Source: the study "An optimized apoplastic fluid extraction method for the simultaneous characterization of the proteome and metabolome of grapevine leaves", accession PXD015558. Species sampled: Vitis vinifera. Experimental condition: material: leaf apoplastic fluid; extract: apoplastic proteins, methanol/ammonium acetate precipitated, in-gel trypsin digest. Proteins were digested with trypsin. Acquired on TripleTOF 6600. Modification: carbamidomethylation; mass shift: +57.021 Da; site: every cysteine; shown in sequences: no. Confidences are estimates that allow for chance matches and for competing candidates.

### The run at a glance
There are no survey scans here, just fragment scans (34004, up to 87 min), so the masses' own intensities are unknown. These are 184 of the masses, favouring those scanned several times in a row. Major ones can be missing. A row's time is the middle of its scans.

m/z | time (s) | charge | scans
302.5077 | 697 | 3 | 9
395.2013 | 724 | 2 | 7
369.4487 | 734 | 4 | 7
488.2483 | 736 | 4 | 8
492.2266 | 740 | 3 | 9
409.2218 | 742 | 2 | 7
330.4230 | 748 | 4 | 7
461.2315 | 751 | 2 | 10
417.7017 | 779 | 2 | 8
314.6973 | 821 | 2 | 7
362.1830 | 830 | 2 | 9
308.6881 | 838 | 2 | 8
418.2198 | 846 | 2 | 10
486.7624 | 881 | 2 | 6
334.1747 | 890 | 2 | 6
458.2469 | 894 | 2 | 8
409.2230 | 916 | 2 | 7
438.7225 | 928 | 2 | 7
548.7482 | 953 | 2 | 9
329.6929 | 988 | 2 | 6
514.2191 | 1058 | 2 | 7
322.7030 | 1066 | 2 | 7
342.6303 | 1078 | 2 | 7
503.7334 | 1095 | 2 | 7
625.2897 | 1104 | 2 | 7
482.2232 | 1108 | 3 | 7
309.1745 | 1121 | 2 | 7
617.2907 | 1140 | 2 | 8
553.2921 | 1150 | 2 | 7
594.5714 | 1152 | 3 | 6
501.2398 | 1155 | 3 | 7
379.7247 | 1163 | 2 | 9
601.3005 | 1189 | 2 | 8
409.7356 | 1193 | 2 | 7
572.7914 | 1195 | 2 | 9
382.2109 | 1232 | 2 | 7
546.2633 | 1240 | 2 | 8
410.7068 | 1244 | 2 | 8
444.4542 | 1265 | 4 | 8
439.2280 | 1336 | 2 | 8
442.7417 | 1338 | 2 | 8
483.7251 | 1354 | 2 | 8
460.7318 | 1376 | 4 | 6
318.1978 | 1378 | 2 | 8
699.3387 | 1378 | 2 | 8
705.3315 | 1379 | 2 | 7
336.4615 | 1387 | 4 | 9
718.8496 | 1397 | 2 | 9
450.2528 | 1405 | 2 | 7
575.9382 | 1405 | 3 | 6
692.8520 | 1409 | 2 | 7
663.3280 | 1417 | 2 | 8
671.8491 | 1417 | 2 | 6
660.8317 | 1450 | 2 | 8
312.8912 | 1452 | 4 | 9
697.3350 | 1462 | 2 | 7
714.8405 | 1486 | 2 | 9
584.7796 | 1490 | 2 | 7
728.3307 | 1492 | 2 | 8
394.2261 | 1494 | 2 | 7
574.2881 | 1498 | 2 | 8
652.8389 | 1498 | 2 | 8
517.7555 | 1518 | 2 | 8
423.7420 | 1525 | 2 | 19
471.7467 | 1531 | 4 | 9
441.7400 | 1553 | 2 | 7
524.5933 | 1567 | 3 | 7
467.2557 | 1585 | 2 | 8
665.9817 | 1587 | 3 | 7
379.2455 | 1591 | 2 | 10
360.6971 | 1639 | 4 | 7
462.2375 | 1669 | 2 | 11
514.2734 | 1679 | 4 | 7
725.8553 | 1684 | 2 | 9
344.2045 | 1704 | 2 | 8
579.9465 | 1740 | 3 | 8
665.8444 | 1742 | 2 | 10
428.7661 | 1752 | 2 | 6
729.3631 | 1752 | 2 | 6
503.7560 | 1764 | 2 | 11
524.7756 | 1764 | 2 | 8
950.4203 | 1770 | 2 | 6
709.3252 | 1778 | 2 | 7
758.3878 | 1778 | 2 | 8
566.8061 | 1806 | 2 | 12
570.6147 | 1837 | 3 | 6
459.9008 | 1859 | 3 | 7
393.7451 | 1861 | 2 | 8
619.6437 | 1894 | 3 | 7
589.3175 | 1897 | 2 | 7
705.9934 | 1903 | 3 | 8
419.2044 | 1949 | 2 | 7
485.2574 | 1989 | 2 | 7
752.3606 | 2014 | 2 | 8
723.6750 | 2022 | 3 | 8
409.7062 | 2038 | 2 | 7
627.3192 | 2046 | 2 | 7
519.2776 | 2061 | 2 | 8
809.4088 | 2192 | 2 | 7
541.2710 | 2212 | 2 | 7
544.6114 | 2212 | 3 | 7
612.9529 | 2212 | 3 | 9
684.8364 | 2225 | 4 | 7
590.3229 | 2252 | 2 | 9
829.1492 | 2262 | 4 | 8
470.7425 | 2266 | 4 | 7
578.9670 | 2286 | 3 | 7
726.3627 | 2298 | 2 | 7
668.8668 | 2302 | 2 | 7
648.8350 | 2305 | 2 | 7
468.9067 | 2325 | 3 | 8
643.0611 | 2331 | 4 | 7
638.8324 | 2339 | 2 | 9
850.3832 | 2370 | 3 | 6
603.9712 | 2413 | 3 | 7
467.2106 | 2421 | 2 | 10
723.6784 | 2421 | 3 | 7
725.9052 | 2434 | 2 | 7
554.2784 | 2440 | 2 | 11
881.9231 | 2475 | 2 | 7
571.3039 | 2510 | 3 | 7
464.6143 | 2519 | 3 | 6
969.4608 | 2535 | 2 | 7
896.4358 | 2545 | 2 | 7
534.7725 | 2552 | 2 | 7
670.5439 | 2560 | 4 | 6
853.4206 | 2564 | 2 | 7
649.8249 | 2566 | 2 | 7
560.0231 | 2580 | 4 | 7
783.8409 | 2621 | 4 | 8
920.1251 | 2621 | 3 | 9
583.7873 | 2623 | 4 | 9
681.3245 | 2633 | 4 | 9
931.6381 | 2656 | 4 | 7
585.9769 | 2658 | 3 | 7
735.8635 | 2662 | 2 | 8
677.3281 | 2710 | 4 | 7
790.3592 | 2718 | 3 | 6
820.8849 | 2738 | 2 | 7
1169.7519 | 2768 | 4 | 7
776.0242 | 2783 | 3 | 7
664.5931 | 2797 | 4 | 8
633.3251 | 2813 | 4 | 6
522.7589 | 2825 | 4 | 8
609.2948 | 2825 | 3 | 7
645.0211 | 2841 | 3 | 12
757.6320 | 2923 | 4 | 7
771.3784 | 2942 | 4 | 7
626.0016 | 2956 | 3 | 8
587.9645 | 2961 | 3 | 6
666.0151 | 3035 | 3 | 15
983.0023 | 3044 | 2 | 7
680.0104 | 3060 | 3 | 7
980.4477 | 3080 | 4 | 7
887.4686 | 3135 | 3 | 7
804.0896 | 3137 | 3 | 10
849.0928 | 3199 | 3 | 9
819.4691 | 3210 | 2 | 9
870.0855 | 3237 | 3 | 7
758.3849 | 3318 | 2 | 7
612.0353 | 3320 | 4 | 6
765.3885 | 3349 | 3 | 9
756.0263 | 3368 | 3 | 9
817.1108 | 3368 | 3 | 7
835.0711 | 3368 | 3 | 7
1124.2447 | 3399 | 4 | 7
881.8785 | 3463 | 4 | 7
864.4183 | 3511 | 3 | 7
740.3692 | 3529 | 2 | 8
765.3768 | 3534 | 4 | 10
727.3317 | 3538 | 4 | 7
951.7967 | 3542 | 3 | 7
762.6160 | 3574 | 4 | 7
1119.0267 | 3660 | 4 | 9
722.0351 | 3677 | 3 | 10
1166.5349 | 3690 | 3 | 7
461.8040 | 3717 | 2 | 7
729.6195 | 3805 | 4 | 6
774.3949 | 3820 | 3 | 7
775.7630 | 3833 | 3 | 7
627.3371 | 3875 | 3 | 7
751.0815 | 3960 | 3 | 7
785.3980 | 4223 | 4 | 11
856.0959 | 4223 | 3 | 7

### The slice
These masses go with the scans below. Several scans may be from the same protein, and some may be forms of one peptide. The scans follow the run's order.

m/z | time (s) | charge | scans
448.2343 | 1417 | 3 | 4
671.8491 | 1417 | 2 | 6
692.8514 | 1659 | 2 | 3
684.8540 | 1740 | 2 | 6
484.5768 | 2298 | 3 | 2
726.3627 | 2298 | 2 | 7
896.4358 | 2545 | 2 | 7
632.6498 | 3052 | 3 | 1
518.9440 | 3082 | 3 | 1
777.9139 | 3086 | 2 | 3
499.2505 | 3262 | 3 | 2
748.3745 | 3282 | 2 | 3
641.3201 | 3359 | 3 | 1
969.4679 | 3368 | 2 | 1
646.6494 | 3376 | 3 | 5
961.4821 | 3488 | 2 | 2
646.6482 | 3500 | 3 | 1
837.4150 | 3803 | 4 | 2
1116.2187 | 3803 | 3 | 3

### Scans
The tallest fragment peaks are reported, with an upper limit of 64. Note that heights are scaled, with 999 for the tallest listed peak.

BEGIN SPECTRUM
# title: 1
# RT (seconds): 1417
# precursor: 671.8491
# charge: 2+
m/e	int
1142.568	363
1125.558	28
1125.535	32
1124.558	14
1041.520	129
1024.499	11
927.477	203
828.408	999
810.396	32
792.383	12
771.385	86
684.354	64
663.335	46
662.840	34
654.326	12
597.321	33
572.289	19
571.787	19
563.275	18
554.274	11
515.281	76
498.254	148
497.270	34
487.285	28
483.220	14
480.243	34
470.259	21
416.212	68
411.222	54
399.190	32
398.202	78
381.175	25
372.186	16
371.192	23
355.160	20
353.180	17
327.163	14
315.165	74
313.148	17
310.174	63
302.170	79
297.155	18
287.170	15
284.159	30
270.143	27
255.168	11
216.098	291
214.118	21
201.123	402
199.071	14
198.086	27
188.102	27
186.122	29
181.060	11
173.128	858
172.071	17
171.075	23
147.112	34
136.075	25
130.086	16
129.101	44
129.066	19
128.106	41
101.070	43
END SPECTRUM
Possible peptides:
1. TVTNVGSSVSTYK (99%)
Protein: Cucumisin (VIT_13s0019g02490, F6HNS9)
Annotation: y1-H2O at 129.101; y1-NH3 at 130.086; Imm-Y at 136.075; y1 at 147.112; a2 at 173.128; internal-NV-CO at 186.122; internal-TN-CO at 188.102; internal-TN-H2O at 198.086; b2 at 201.123; internal-NV at 214.118; internal-TN at 216.098; b3-H2O at 284.159; internal-VTN-H2O at 297.155; b3 at 302.170; y2 at 310.174; internal-VTN at 315.165; internal-TNVG at 372.186; b4-H2O at 398.202; b4-NH3 at 399.190; y3 at 411.222; b4 at 416.212; y4-H2O at 480.243; a5 at 487.285; b5-H2O at 497.270; y4 at 498.254; b5 at 515.281; y11-NH3++ at 563.275; y11++ at 571.787; y11++ isotope at 572.289; y5 at 597.321; precursor-H2O++ at 662.840; precursor-NH3++ at 663.335; y6 at 684.354; y7 at 771.385; y8-H2O at 810.396; y8 at 828.408; y9 at 927.477; y10-NH3 at 1024.499; y10 at 1041.520; y11-H2O at 1124.558; y11-NH3 at 1125.535; y11 at 1142.568

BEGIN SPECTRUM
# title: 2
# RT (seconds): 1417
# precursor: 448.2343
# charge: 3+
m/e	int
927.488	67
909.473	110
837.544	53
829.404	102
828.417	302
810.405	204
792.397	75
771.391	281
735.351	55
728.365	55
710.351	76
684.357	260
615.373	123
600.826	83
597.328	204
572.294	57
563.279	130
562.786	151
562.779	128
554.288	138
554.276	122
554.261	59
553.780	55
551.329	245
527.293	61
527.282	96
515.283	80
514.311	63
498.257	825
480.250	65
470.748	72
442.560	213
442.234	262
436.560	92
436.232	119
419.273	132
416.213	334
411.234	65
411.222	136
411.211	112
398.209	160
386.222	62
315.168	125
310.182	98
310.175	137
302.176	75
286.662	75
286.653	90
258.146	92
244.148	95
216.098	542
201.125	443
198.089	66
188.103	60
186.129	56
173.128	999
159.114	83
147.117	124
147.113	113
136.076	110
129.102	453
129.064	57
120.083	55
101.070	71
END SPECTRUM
The same neutral mass as scan 1, in a different charge state and at about the same time. The peaks in common include that scan's y2, y3, y4, y5, y6, y7, y8 and y9.
Possible peptides:
1. TVTNVGSSVSTYK (99%)
Protein: Cucumisin (VIT_13s0019g02490, F6HNS9)
Annotation: y1-H2O at 129.102; Imm-Y at 136.076; y1 at 147.113; a2 at 173.128; internal-TN-CO at 188.103; internal-TN-H2O at 198.089; b2 at 201.125; internal-TN at 216.098; b3 at 302.176; y2 at 310.175; internal-VTN at 315.168; b4-H2O at 398.209; y3 at 411.222; b4 at 416.213; precursor-H2O+++ at 442.234; precursor-NH3+++ at 442.560; y4-H2O at 480.250; y4 at 498.257; b5 at 515.283; b6-H2O at 554.288; y11-H2O++ at 562.786; y11-NH3++ at 563.279; b6 at 572.294; y5 at 597.328; y6 at 684.357; b8-H2O at 728.365; y7 at 771.391; y8-H2O at 810.405; y8 at 828.417; y9-H2O at 909.473; y9 at 927.488

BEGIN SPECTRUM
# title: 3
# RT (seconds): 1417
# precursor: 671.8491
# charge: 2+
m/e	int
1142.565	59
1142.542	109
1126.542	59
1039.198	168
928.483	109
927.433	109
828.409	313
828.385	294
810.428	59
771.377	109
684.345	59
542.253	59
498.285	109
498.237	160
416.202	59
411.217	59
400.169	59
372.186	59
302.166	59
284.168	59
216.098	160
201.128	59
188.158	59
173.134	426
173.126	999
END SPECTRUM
Same precursor as scan 1 and at about the same time. The peaks in common include that scan's b2, b3, b4, y3, y6, y7, y8 and y11.
Possible peptides:
1. TVTNVGSSVSTYK (99%)
Protein: Cucumisin (VIT_13s0019g02490, F6HNS9)
Annotation: a2 at 173.126; b2 at 201.128; internal-TN at 216.098; b3-H2O at 284.168; b3 at 302.166; internal-TNVG at 372.186; y3 at 411.217; b4 at 416.202; y4 at 498.237; y6 at 684.345; y7 at 771.377; y8-H2O at 810.428; y8 at 828.409; y9 at 927.433; y11 at 1142.565

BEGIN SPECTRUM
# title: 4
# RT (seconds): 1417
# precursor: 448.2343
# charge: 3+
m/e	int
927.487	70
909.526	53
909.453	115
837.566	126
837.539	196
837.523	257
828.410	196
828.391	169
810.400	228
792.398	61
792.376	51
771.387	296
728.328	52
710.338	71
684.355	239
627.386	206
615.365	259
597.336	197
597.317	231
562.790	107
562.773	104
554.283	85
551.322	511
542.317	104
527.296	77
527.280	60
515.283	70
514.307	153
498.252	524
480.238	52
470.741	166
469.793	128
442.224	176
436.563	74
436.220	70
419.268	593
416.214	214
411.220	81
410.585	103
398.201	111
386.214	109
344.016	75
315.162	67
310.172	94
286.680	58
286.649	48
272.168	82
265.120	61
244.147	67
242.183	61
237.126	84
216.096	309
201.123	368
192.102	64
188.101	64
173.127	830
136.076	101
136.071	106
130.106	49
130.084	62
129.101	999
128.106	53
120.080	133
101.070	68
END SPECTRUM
The same precursor as scan 2 and at about the same time. Recurring here: that scan's y2, y3, y4, y5, y6, y7, y8 and y9.
Possible peptides:
1. TVTNVGSSVSTYK (99%)
Protein: Cucumisin (VIT_13s0019g02490, F6HNS9)
Annotation: y1-H2O at 129.101; y1-NH3 at 130.084; y1-H2O isotope at 130.106; Imm-Y at 136.076; a2 at 173.127; b2 at 201.123; y2 at 310.172; internal-VTN at 315.162; b4-H2O at 398.201; y3 at 411.220; b4 at 416.214; precursor-H2O+++ at 442.224; y4-H2O at 480.238; y4 at 498.252; b5 at 515.283; b6-H2O at 554.283; y11-H2O++ at 562.790; y5 at 597.317; y6 at 684.355; y7 at 771.387; y8-H2O at 810.400; y8 at 828.410; y9-H2O at 909.453; y9 at 927.487
Likely interfering peptide: IKYTPLLKNPR (3+, m/z 448.28): b2 at 242.183; y2 at 272.168; y3 at 386.214; y4 at 514.307; y5 at 627.386; y7 at 837.523

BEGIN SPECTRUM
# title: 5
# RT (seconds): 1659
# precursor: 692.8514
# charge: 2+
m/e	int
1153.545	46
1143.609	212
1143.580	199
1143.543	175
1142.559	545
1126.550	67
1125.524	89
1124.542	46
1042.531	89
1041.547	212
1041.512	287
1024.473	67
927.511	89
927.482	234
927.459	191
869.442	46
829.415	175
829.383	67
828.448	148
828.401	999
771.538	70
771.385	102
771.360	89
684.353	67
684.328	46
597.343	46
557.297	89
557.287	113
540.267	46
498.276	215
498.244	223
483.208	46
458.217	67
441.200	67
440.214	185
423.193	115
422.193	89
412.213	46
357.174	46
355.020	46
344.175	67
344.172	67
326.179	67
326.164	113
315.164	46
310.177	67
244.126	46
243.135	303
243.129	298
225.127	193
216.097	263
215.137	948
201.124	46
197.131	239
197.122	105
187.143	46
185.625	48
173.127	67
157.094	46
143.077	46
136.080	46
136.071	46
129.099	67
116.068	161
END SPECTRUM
Relative to scan 1, this peptide measures about 42.00 Da heavier. Shared peaks include that scan's y2, y4, y6, y7, y8, y9, y10 and y11. Moved by the same mass: scan 1's b2 to 243.135, b3 to 344.175, b4 to 458.217, b5 to 557.297.
Possible peptides:
1. (+42.01)-TVTNVGSSVSTYK (50%)
Protein: Cucumisin (VIT_13s0019g02490, F6HNS9), if the peptide is right
Annotation: a1 at 116.068; y1-H2O at 129.099; internal-VG at 157.094; internal-VT-CO at 173.127; internal-VT at 201.124; a2 at 215.137; internal-TN at 216.097; b2-H2O at 225.127; b2 at 243.135; internal-VGS at 244.126; y2 at 310.177; internal-VTN at 315.164; b3-H2O at 326.164; b3 at 344.175; b4-H2O at 440.214; b4-NH3 at 441.200; b4 at 458.217; y4 at 498.244; b5-NH3 at 540.267; b5 at 557.297; y5 at 597.343; precursor-NH3++ at 684.328; y6 at 684.353; b8-NH3 at 771.360; y7 at 771.385; y8 at 828.401; y8 isotope at 829.415; b9-H2O at 869.442; y9 at 927.482; y10-NH3 at 1024.473; y10 at 1041.512; y10 isotope at 1042.531; y11-H2O at 1124.542; y11-NH3 at 1125.524; y11 at 1142.559; y11 isotope at 1143.543; y11 isotope at 1143.580

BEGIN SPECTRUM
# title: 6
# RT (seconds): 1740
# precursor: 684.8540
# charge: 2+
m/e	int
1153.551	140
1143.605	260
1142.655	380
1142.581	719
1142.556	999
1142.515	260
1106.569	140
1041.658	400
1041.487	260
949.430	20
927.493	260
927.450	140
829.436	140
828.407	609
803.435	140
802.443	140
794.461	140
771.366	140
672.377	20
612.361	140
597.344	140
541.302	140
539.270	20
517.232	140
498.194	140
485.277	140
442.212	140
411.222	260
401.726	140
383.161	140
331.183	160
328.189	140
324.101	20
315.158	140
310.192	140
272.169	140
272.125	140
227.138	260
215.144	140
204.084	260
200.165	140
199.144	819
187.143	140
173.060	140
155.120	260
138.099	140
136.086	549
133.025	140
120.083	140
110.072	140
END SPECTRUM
Against scan 1, the neutral mass is about 26.01 Da heavier. The peaks in common include scan 1's y3, y8, y9 and y11. Shifted by that mass: that scan's b2 to 227.138, b3 to 328.189, b5 to 541.302.
Possible peptides:
1. (+26.02)-TVTNVGSSVSTYK (75%)
Protein: Cucumisin (VIT_13s0019g02490, F6HNS9), if the peptide is right
Annotation: a2 at 199.144; b2 at 227.138; b3 at 328.189; y3 at 411.222; b5 at 541.302; y5 at 597.344; y7 at 771.366; y8 at 828.407; y9 at 927.493; y10 at 1041.487; y11 at 1142.581

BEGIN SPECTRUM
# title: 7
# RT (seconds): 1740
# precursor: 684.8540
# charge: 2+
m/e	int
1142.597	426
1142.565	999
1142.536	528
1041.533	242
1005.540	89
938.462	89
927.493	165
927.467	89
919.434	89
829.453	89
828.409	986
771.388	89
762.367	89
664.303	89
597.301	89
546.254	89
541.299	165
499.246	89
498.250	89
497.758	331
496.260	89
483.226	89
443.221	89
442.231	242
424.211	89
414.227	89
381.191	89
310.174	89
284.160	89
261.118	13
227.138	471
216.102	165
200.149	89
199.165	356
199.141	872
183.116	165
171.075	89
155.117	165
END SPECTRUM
Relative to scan 1, the neutral mass is about 26.01 Da heavier. Recurring here: scan 1's y2, y4, y7, y8, y9, y10 and y11. Shifted by that mass: that scan's b2 to 227.138, b4 to 442.231, b5 to 541.299.
Possible peptides:
1. (+26.02)-TVTNVGSSVSTYK (75%)
Protein: Cucumisin (VIT_13s0019g02490, F6HNS9), if the peptide is right
Annotation: a2 at 199.141; b2 at 227.138; y2 at 310.174; a4 at 414.227; b4-H2O at 424.211; b4 at 442.231; y4 at 498.250; b5 at 541.299; y7 at 771.388; y8 at 828.409; y9 at 927.467; y10 at 1041.533; y11 at 1142.565

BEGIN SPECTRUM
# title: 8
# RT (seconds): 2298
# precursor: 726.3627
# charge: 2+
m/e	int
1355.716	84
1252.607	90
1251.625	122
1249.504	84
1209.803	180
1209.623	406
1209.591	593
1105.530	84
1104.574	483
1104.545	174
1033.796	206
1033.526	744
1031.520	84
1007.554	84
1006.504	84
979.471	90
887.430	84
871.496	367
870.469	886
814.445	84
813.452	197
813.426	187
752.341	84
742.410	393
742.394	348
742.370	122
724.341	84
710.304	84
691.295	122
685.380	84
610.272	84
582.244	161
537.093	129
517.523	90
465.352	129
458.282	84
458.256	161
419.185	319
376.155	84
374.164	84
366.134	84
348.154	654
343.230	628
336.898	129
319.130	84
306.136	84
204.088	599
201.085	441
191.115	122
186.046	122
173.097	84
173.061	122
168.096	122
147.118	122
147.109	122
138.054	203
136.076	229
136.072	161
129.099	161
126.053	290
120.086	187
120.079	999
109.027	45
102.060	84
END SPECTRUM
Possible peptides:
1. AEFAYGAGNIDPVK (99%)
Protein: Cucumisin (VIT_13s0019g02490, F6HNS9)
Annotation: Imm-F at 120.079; y1-H2O at 129.099; Imm-Y at 136.076; y1 at 147.109; a2 at 173.097; b2 at 201.085; y3 at 343.230; b3 at 348.154; b4 at 419.185; y4 at 458.256; b5 at 582.244; y6 at 685.380; b7 at 710.304; y7 at 742.410; y8 at 813.452; y8 isotope at 814.445; y9 at 870.469; y10 at 1033.526; y11 at 1104.574; y12 at 1251.625; y12 isotope at 1252.607

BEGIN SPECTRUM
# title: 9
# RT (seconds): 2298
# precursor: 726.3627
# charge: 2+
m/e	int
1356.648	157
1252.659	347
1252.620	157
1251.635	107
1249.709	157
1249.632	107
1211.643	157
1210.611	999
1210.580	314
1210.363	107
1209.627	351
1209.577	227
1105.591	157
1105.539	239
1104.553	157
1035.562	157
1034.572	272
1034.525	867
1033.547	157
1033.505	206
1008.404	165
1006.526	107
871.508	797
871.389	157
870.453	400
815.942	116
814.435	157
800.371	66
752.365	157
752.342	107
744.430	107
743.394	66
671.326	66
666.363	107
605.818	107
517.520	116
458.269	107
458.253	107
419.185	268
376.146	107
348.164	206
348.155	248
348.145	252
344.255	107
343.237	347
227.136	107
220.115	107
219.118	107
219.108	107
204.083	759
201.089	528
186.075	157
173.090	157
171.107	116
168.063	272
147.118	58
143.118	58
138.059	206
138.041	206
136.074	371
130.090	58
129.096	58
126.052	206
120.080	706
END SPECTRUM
Same precursor as scan 8 and at about the same time. The peaks in common include that scan's b3, b4, y3, y4, y9, y10, y11 and y12.
Possible peptides:
1. AEFAYGAGNIDPVK (99%)
Protein: Cucumisin (VIT_13s0019g02490, F6HNS9)
Annotation: Imm-F at 120.080; y1-NH3 at 130.090; Imm-Y at 136.074; y1 at 147.118; a2 at 173.090; b2 at 201.089; y3 at 343.237; b3 at 348.155; b4 at 419.185; y4 at 458.253; y9 at 870.453; y10 at 1033.547; y11 at 1104.553; y12 at 1251.635; y12 isotope at 1252.620

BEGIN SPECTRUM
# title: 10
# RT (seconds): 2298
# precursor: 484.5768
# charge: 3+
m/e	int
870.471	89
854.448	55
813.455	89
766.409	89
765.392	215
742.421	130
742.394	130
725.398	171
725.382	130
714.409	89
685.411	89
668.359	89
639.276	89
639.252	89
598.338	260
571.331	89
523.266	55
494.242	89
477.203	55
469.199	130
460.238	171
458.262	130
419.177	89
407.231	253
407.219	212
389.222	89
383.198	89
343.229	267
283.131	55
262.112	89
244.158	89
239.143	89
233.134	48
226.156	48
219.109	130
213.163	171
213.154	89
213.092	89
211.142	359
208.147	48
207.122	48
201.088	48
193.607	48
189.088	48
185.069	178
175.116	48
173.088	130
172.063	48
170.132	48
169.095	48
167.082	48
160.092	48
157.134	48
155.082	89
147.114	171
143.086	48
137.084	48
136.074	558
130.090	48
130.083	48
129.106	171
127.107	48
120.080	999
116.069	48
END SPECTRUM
The same neutral mass as scan 8, in a different charge state and at about the same time. The peaks in common include scan 8's b2, y1, y3, y4, y7, y8 and y9.
Possible peptides:
1. AEFAYGAGNIDPVK (99%)
Protein: Cucumisin (VIT_13s0019g02490, F6HNS9)
Annotation: Imm-F at 120.080; y1-H2O at 129.106; y1-NH3 at 130.083; Imm-Y at 136.074; y1 at 147.114; a2 at 173.088; b2 at 201.088; internal-DP at 213.092; y3 at 343.229; y8++ at 407.231; y4 at 458.262; y5 at 571.331; b6 at 639.276; y6-NH3 at 668.359; y6 at 685.411; y7-NH3 at 725.382; y7 at 742.421; y8 at 813.455; y9 at 870.471

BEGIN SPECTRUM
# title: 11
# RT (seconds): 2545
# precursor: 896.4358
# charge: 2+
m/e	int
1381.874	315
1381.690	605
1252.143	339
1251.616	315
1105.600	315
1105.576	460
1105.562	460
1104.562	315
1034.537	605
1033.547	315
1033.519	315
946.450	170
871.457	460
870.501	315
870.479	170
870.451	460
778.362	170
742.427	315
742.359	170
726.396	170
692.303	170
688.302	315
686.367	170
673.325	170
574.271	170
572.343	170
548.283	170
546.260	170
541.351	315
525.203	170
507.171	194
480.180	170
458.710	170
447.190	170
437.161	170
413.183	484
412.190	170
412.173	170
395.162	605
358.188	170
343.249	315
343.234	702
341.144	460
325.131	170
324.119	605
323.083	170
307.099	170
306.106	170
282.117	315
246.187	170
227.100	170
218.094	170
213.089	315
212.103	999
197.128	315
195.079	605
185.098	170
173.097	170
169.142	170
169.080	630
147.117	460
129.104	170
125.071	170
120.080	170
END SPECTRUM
Against scan 8, the neutral mass is about 340.15 Da heavier. The peaks in common include scan 8's y3, y7, y9, y10, y11 and y12. Shifted by that mass: scan 8's b3 to 688.302 (b6 here).
Possible peptides:
1. NPEAEFAYGAGNIDPVK (99%)
Protein: Cucumisin (VIT_13s0019g02490, F6HNS9)
Annotation: Imm-F at 120.080; y1-H2O at 129.104; y1 at 147.117; b2-NH3 at 195.079; b2 at 212.103; y2 at 246.187; b3-NH3 at 324.119; b3 at 341.144; y3 at 343.234; b4-NH3 at 395.162; b4 at 412.190; b6 at 688.302; y14++ at 726.396; y7 at 742.427; y9 at 870.479; y10 at 1033.519; y11 at 1104.562; y12 at 1251.616

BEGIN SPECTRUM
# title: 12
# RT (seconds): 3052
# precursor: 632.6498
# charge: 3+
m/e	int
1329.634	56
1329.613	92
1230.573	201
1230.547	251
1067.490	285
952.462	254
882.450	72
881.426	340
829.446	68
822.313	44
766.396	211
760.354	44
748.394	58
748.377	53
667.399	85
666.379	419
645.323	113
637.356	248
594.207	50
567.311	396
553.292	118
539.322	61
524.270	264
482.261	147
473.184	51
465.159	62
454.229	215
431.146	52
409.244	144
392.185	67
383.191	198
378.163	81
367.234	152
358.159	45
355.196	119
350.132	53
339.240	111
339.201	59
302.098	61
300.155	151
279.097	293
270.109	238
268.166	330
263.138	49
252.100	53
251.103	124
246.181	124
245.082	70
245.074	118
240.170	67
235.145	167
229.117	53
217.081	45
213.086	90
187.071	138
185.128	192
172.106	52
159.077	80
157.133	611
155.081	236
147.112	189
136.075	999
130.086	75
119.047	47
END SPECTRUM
Possible peptides:
1. AIDPGLVYDADEIDYVK (99%)
Protein: Cucumisin (VIT_13s0019g02490, F6HNS9)
Annotation: y1-NH3 at 130.086; Imm-Y at 136.075; y1 at 147.112; internal-PG at 155.081; a2 at 157.133; internal-DA-CO at 159.077; b2 at 185.128; internal-DA at 187.071; internal-DP at 213.086; internal-DE-CO at 217.081; internal-ID at 229.117; internal-VY-CO at 235.145; internal-DE at 245.074; y2 at 246.181; internal-YD-CO at 251.103; internal-VY at 263.138; internal-PGL at 268.166; internal-DPG at 270.109; internal-YD at 279.097; b3 at 300.155; internal-DAD at 302.098; internal-YDA at 350.132; internal-DEI at 358.159; internal-PGLV at 367.234; internal-VYD at 378.163; internal-IDPG at 383.191; internal-IDY at 392.185; y3 at 409.244; internal-DADE at 431.146; b5 at 454.229; internal-YDAD at 465.159; internal-DEID at 473.184; y4 at 524.270; a6 at 539.322; b6 at 567.311; y5 at 637.356; internal-PGLVYD at 645.323; b7 at 666.379; y6-H2O at 748.394; y6 at 766.396; b8 at 829.446; y7 at 881.426; y8 at 952.462; y9 at 1067.490; y10 at 1230.547; y11 at 1329.613

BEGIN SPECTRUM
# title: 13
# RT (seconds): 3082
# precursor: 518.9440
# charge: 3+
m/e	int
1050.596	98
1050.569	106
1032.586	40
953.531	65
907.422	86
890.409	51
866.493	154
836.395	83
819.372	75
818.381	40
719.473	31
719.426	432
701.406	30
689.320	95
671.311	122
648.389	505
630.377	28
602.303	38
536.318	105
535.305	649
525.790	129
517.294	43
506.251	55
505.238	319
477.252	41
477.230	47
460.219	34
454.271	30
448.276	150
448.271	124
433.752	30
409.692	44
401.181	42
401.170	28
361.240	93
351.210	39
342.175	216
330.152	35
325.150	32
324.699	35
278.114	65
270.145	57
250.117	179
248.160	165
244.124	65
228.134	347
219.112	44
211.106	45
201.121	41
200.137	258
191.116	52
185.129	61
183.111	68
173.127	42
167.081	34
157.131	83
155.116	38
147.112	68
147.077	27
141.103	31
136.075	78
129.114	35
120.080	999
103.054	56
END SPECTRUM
Possible peptides:
1. NLNYPSFALSSLTK (99%)
Protein: Cucumisin (VIT_13s0019g02490, F6HNS9)
Annotation: Imm-F at 120.080; Imm-Y at 136.075; y1 at 147.112; internal-AL-CO at 157.131; internal-LS-CO at 173.127; internal-LS-H2O at 183.111; internal-AL at 185.129; internal-FA-CO at 191.116; a2 at 200.137; internal-LS at 201.121; b2-NH3 at 211.106; internal-FA at 219.112; b2 at 228.134; y2 at 248.160; internal-NY-CO at 250.117; internal-NY at 278.114; y6++ at 324.699; b3-NH3 at 325.150; b3 at 342.175; y7-H2O++ at 351.210; y3 at 361.240; y8++ at 433.752; y4 at 448.276; b4 at 505.238; y5-H2O at 517.294; y10++ at 525.790; y5 at 535.305; y5 isotope at 536.318; y6-H2O at 630.377; y6 at 648.389; b6-H2O at 671.311; b6 at 689.320; y7-H2O at 701.406; y7 at 719.426; b7-H2O at 818.381; b7-NH3 at 819.372; b7 at 836.395; y8 at 866.493; b8-NH3 at 890.409; b8 at 907.422; y9 at 953.531; y10-H2O at 1032.586; y10 at 1050.596

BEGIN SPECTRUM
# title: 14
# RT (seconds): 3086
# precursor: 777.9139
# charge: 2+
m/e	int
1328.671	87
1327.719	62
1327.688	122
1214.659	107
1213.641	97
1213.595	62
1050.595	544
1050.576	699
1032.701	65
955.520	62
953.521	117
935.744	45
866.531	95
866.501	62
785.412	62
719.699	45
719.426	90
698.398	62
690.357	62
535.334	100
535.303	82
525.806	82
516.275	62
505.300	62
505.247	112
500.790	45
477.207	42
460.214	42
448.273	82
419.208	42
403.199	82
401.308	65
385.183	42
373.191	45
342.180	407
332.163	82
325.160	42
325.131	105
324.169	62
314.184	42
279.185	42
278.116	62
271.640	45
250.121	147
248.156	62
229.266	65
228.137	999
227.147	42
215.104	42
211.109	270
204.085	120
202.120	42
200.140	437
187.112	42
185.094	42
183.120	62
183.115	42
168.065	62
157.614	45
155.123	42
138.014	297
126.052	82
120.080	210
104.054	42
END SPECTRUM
The same neutral mass as scan 13, at another charge and at about the same time. Recurring here: that scan's b4, y2, y4, y5, y7, y8, y9 and y10.
Possible peptides:
1. NLNYPSFALSSLTK (99%)
Protein: Cucumisin (VIT_13s0019g02490, F6HNS9)
Annotation: Imm-F at 120.080; internal-PS at 185.094; a2 at 200.140; b2-NH3 at 211.109; b2 at 228.137; y2 at 248.156; internal-NY-CO at 250.121; internal-NY at 278.116; a3 at 314.184; b3-H2O at 324.169; b3-NH3 at 325.160; internal-PSF at 332.163; b3 at 342.180; internal-PSFA at 403.199; y4 at 448.273; b4 at 505.247; internal-PSFAL at 516.275; y10++ at 525.806; y5 at 535.303; y7 at 719.426; y8 at 866.501; y9 at 953.521; y10 at 1050.576; y11 at 1213.641; y11 isotope at 1214.659; y12 at 1327.688; y12 isotope at 1328.671

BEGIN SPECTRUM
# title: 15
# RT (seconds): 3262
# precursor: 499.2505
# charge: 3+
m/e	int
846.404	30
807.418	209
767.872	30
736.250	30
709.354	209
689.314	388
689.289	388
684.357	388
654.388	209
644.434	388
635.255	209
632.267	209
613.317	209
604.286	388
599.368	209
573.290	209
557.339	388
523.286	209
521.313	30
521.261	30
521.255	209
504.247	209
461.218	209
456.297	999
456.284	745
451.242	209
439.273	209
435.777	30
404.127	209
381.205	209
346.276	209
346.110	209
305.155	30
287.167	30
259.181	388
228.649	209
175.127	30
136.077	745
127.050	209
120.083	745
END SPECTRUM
Possible peptides:
1. (+26.02)-FLCGQGYSTPALR (85%)
Protein: Cucumisin (VIT_13s0019g02490, F6HNS9)
Annotation: Imm-F at 120.083; Imm-Y at 136.077; y4++ at 228.649; a2 at 259.181; b2 at 287.167; y4-NH3 at 439.273; y4 at 456.297; b4 at 504.247; y5 at 557.339; a5 at 604.286; b5 at 632.267; b6 at 689.314; y7 at 807.418

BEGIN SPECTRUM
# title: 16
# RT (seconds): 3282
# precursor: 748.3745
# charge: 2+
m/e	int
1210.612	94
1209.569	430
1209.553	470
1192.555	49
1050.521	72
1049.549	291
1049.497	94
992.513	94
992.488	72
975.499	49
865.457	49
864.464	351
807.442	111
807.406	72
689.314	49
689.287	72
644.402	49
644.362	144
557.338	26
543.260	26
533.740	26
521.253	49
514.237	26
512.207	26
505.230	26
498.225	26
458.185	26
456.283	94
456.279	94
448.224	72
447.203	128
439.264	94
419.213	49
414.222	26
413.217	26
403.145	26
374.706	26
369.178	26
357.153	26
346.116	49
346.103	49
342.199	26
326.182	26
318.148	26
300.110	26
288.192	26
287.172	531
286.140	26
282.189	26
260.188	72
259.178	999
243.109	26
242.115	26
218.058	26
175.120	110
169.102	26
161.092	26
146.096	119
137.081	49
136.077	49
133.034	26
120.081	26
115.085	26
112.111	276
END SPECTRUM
Same neutral mass as scan 15, at another charge and at about the same time. Shared peaks include that scan's b2, b6 and y5.
Possible peptides:
1. (+26.02)-FLCGQGYSTPALR (80%)
Protein: Cucumisin (VIT_13s0019g02490, F6HNS9), if the peptide is right
Annotation: Imm-F at 120.081; Imm-Y at 136.077; a1 at 146.096; y1 at 175.120; internal-CG at 218.058; internal-GQG at 243.109; a2 at 259.178; internal-STP at 286.140; b2 at 287.172; y2 at 288.192; internal-CGQ at 346.116; a3 at 419.213; y4-NH3 at 439.264; b3 at 447.203; y4 at 456.283; y5 at 557.338; y6 at 644.362; b6 at 689.314; y7 at 807.442; y8 at 864.464; y8 isotope at 865.457; y9-NH3 at 975.499; y9 at 992.513; y10 at 1049.549; y11-NH3 at 1192.555; y11 at 1209.569

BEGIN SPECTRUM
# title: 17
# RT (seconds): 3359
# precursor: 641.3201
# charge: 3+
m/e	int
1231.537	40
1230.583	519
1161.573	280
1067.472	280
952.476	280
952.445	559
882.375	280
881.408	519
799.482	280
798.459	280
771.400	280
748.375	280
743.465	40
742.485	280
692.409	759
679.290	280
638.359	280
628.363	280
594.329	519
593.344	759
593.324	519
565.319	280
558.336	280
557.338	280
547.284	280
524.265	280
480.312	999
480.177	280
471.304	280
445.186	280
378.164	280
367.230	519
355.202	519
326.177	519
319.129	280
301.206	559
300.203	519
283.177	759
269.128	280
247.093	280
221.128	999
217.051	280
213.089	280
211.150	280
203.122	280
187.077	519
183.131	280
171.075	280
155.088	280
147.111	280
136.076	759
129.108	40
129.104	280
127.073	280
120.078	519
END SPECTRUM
Compared with scan 12, this peptide measures about 26.01 Da heavier. The peaks in common include that scan's y1, y4, y7, y8 and y9. Shifted by that mass: scan 12's b6 to 593.324.
Possible peptides:
1. (+26.02)-AIDPGLVYDADEIDYVK (85%)
Protein: Cucumisin (VIT_13s0019g02490, F6HNS9)
Annotation: y1-H2O at 129.104; Imm-Y at 136.076; y1 at 147.111; b2 at 211.150; b3 at 326.177; internal-PGLV at 367.230; internal-VYD at 378.164; y4 at 524.265; b6 at 593.324; b7 at 692.409; y6-H2O at 748.375; y7 at 881.408; y8 at 952.476; y9 at 1067.472; y10 at 1230.583

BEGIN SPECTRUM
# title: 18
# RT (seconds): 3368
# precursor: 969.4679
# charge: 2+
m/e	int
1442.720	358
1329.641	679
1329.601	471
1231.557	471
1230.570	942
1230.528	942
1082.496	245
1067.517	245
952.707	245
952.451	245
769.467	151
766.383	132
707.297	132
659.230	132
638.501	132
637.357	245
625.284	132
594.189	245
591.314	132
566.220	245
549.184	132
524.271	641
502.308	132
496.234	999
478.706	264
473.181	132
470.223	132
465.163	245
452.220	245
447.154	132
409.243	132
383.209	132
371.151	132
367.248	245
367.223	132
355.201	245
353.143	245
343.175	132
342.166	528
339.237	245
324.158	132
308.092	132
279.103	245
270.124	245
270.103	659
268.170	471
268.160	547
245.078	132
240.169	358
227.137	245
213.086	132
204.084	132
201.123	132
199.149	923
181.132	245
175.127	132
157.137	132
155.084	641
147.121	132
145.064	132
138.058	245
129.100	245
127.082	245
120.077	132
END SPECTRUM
Against scan 12, the neutral mass is about 41.99 Da heavier. Shared peaks include scan 12's y3, y4, y5, y6, y8, y10 and y11. Shifted by that mass: scan 12's b5 to 496.234.
Possible peptides:
1. (+42.01)-AIDPGLVYDADEIDYVK (80%)
Protein: Cucumisin (VIT_13s0019g02490, F6HNS9), if the peptide is right
Annotation: y1-H2O at 129.100; a2 at 199.149; b2 at 227.137; internal-PGL at 268.170; internal-DPG at 270.103; b3-H2O at 324.158; b3 at 342.166; b3 isotope at 343.175; y3 at 409.243; internal-YDAD at 465.163; internal-DEID at 473.181; b5 at 496.234; y4 at 524.271; b6-H2O at 591.314; y5 at 637.357; y6 at 766.383; y8 at 952.451; y9 at 1067.517; y10 at 1230.570; y10 isotope at 1231.557; y11 at 1329.601; y12 at 1442.720

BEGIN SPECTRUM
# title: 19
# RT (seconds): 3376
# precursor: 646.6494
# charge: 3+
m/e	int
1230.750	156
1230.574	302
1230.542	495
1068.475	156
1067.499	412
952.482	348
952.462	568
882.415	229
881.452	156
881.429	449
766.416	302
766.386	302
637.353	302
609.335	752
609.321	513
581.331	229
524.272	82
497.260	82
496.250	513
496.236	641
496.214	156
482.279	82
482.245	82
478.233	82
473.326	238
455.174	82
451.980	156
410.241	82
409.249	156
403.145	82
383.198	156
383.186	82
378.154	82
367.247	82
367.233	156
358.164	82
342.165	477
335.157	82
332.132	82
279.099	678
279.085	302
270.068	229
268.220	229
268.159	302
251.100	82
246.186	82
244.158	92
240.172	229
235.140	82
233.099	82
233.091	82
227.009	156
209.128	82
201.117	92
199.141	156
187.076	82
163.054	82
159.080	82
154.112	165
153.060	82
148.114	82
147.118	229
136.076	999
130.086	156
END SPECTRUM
Against scan 12, the neutral mass is about 42.00 Da heavier. Shared peaks include that scan's y3, y4, y5, y6, y7, y8, y9 and y10. Shifted by that mass: scan 12's b5 to 496.236, b6 to 609.321.
Possible peptides:
1. (+42.01)-AIDPGLVYDADEIDYVK (90%)
Protein: Cucumisin (VIT_13s0019g02490, F6HNS9)
Annotation: y1-NH3 at 130.086; Imm-Y at 136.076; y1 at 147.118; a2 at 199.141; b2-H2O at 209.128; y2 at 246.186; internal-YD-CO at 251.100; internal-YD at 279.099; b3 at 342.165; internal-DEI at 358.164; internal-PGLV at 367.233; internal-IDPG at 383.198; y3 at 409.249; b5-H2O at 478.233; b5 at 496.236; y4 at 524.272; a6 at 581.331; b6 at 609.321; y5 at 637.353; y6 at 766.386; y7 at 881.429; y8 at 952.462; y9 at 1067.499; y10 at 1230.542

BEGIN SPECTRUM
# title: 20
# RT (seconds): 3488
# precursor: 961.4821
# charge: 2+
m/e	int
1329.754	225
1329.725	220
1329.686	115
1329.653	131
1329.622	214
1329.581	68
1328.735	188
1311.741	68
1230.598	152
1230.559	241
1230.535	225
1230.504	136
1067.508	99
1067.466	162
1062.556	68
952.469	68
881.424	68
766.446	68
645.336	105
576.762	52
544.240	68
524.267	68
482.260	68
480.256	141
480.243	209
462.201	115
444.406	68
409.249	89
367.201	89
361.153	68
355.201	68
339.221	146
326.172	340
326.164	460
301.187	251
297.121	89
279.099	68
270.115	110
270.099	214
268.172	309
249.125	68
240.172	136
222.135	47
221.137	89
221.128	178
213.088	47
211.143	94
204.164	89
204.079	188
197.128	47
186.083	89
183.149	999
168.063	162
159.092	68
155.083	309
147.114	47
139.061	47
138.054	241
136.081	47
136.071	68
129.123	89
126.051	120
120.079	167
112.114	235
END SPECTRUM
Same neutral mass as scan 17, in a different charge state, but 2 min later. Shared peaks include that scan's b3, y1, y4, y7, y8 and y10.
Possible peptides:
1. (+26.02)-AIDPGLVYDADEIDYVK (85%)
Protein: Cucumisin (VIT_13s0019g02490, F6HNS9)
Annotation: y1 at 147.114; a2 at 183.149; b2 at 211.143; b3 at 326.172; y3 at 409.249; b5 at 480.243; y4 at 524.267; y7 at 881.424; y8 at 952.469; y9 at 1067.508; y10 at 1230.559; y11 at 1329.622

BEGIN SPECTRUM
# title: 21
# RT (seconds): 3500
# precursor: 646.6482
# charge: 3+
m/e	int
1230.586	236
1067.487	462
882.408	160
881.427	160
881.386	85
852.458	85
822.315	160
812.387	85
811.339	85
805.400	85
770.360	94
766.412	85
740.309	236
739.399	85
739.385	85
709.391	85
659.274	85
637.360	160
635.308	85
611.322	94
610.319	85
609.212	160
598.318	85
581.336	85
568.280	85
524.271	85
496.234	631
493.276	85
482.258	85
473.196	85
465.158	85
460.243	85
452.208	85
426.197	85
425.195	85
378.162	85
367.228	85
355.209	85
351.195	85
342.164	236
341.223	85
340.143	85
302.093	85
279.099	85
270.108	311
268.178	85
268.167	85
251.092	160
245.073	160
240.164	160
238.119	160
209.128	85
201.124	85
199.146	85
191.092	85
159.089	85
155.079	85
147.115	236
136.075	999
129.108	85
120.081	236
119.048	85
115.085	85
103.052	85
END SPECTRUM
Same precursor as scan 19, but 2 min later. Shared peaks include scan 19's b3, b5, y1, y4, y5, y7 and y9.
Possible peptides:
1. (+42.01)-AIDPGLVYDADEIDYVK (90%)
Protein: Cucumisin (VIT_13s0019g02490, F6HNS9)
Annotation: y2-NH3++ at 115.085; Imm-Y at 136.075; y1 at 147.115; a2 at 199.146; b2-H2O at 209.128; internal-PGL at 268.167; internal-DPG at 270.108; b3 at 342.164; internal-VYD at 378.162; internal-YDAD at 465.158; internal-DEID at 473.196; b5 at 496.234; y4 at 524.271; y5 at 637.360; y6 at 766.412; y7 at 881.427; y9 at 1067.487; y10 at 1230.586

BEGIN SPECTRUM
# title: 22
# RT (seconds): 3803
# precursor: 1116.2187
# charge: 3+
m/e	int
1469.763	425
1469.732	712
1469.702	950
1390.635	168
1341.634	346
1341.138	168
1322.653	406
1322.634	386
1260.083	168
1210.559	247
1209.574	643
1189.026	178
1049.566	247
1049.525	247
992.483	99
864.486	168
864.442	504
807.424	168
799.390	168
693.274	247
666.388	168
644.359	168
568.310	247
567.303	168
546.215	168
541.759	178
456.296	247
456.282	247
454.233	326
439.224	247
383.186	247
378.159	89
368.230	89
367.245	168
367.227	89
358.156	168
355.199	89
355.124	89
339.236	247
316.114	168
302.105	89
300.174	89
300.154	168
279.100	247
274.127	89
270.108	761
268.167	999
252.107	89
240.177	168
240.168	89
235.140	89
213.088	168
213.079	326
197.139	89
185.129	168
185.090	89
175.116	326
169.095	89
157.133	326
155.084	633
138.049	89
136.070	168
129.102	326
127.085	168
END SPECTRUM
Compared with scan 12, this peptide measures about 1450.71 Da heavier. The peaks in common include that scan's b2, b3, b5, b6 and b7.
Possible peptides:
1. AIDPGLVYDADEIDYVKFLCGQGYSTPALR (99%)
Protein: Cucumisin (VIT_13s0019g02490, F6HNS9)
Annotation: a2 at 157.133; y1 at 175.116; b2 at 185.129; internal-PGL at 268.167; internal-DPG at 270.108; b3 at 300.154; internal-ADE at 316.114; internal-DEI at 358.156; internal-PGLV at 367.227; internal-VYD at 378.159; internal-IDPG at 383.186; b5 at 454.233; y4 at 456.296; b6 at 567.303; y6 at 644.359; b7 at 666.388; y14++ at 799.390; y7 at 807.424; y8 at 864.442; y9 at 992.483; y10 at 1049.525; y11 at 1209.574; y11 isotope at 1210.559; y12 at 1322.653; y23++ at 1341.138; y23++ isotope at 1341.634; y24++ at 1390.635; b14-H2O at 1469.702; y13 at 1469.732

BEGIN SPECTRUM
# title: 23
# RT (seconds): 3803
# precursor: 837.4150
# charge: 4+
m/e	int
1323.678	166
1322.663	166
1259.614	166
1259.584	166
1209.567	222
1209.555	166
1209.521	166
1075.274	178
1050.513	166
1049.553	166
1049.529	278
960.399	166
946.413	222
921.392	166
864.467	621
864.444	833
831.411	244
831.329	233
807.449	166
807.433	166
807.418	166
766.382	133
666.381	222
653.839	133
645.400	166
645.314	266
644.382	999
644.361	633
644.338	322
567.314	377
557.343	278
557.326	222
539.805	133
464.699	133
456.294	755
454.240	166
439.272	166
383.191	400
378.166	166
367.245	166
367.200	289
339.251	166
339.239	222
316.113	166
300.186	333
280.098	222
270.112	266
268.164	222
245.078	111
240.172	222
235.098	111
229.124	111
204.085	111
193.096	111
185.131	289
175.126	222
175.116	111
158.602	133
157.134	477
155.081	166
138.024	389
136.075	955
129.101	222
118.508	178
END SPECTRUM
Same neutral mass as scan 22, in a different charge state and at about the same time. The peaks in common include scan 22's b6, b7, y1, y4, y7, y10, y11 and y12.
Possible peptides:
1. AIDPGLVYDADEIDYVKFLCGQGYSTPALR (99%)
Protein: Cucumisin (VIT_13s0019g02490, F6HNS9)
Annotation: Imm-Y at 136.075; a2 at 157.134; y1 at 175.116; b2 at 185.131; internal-PGL at 268.164; internal-DPG at 270.112; internal-ADE at 316.113; internal-VYD at 378.166; internal-IDPG at 383.191; y4-NH3 at 439.272; b5 at 454.240; y4 at 456.294; y5 at 557.343; b6 at 567.314; y6 at 644.382; b7 at 666.381; y7 at 807.433; y8 at 864.467; y10 at 1049.529; y11 at 1209.567; b12 at 1259.584; y22++ at 1259.614; y12 at 1322.663; y12 isotope at 1323.678

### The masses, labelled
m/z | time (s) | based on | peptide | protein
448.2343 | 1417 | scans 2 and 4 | TVTNVGSSVSTYK | Cucumisin (F6HNS9)
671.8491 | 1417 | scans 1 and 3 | TVTNVGSSVSTYK | Cucumisin (F6HNS9)
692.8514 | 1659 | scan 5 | (+42.01)-TVTNVGSSVSTYK (uncertain) | Cucumisin (F6HNS9), if the peptide is right
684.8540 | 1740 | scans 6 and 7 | (+26.02)-TVTNVGSSVSTYK (uncertain) | Cucumisin (F6HNS9), if the peptide is right
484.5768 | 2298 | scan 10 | AEFAYGAGNIDPVK | Cucumisin (F6HNS9)
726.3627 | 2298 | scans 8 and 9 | AEFAYGAGNIDPVK | Cucumisin (F6HNS9)
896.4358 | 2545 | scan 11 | NPEAEFAYGAGNIDPVK | Cucumisin (F6HNS9)
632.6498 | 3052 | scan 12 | AIDPGLVYDADEIDYVK | Cucumisin (F6HNS9)
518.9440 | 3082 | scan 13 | NLNYPSFALSSLTK | Cucumisin (F6HNS9)
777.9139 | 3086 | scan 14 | NLNYPSFALSSLTK | Cucumisin (F6HNS9)
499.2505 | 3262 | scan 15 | (+26.02)-FLCGQGYSTPALR | Cucumisin (F6HNS9)
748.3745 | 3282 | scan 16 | (+26.02)-FLCGQGYSTPALR (uncertain) | Cucumisin (F6HNS9), if the peptide is right
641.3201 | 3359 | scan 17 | (+26.02)-AIDPGLVYDADEIDYVK | Cucumisin (F6HNS9)
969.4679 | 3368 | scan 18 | (+42.01)-AIDPGLVYDADEIDYVK (uncertain) | Cucumisin (F6HNS9), if the peptide is right
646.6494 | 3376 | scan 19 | (+42.01)-AIDPGLVYDADEIDYVK | Cucumisin (F6HNS9)
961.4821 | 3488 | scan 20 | (+26.02)-AIDPGLVYDADEIDYVK | Cucumisin (F6HNS9)
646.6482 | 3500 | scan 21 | (+42.01)-AIDPGLVYDADEIDYVK | Cucumisin (F6HNS9)
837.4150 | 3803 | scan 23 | AIDPGLVYDADEIDYVKFLCGQGYSTPALR | Cucumisin (F6HNS9)
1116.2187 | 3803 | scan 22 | AIDPGLVYDADEIDYVKFLCGQGYSTPALR | Cucumisin (F6HNS9)

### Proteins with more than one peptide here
- Scans 1, 2, 3, 4, 8, 9, 10, 11, 12, 13, 14, 15, 17, 19, 20, 21, 22 and 23: 7 peptides of Cucumisin (VIT_13s0019g02490, F6HNS9). These scans cover residues 573-619, 638-651 and 661-673 of its 1485 residues. Scans 5, 6, 7, 16 and 18 may belong here too.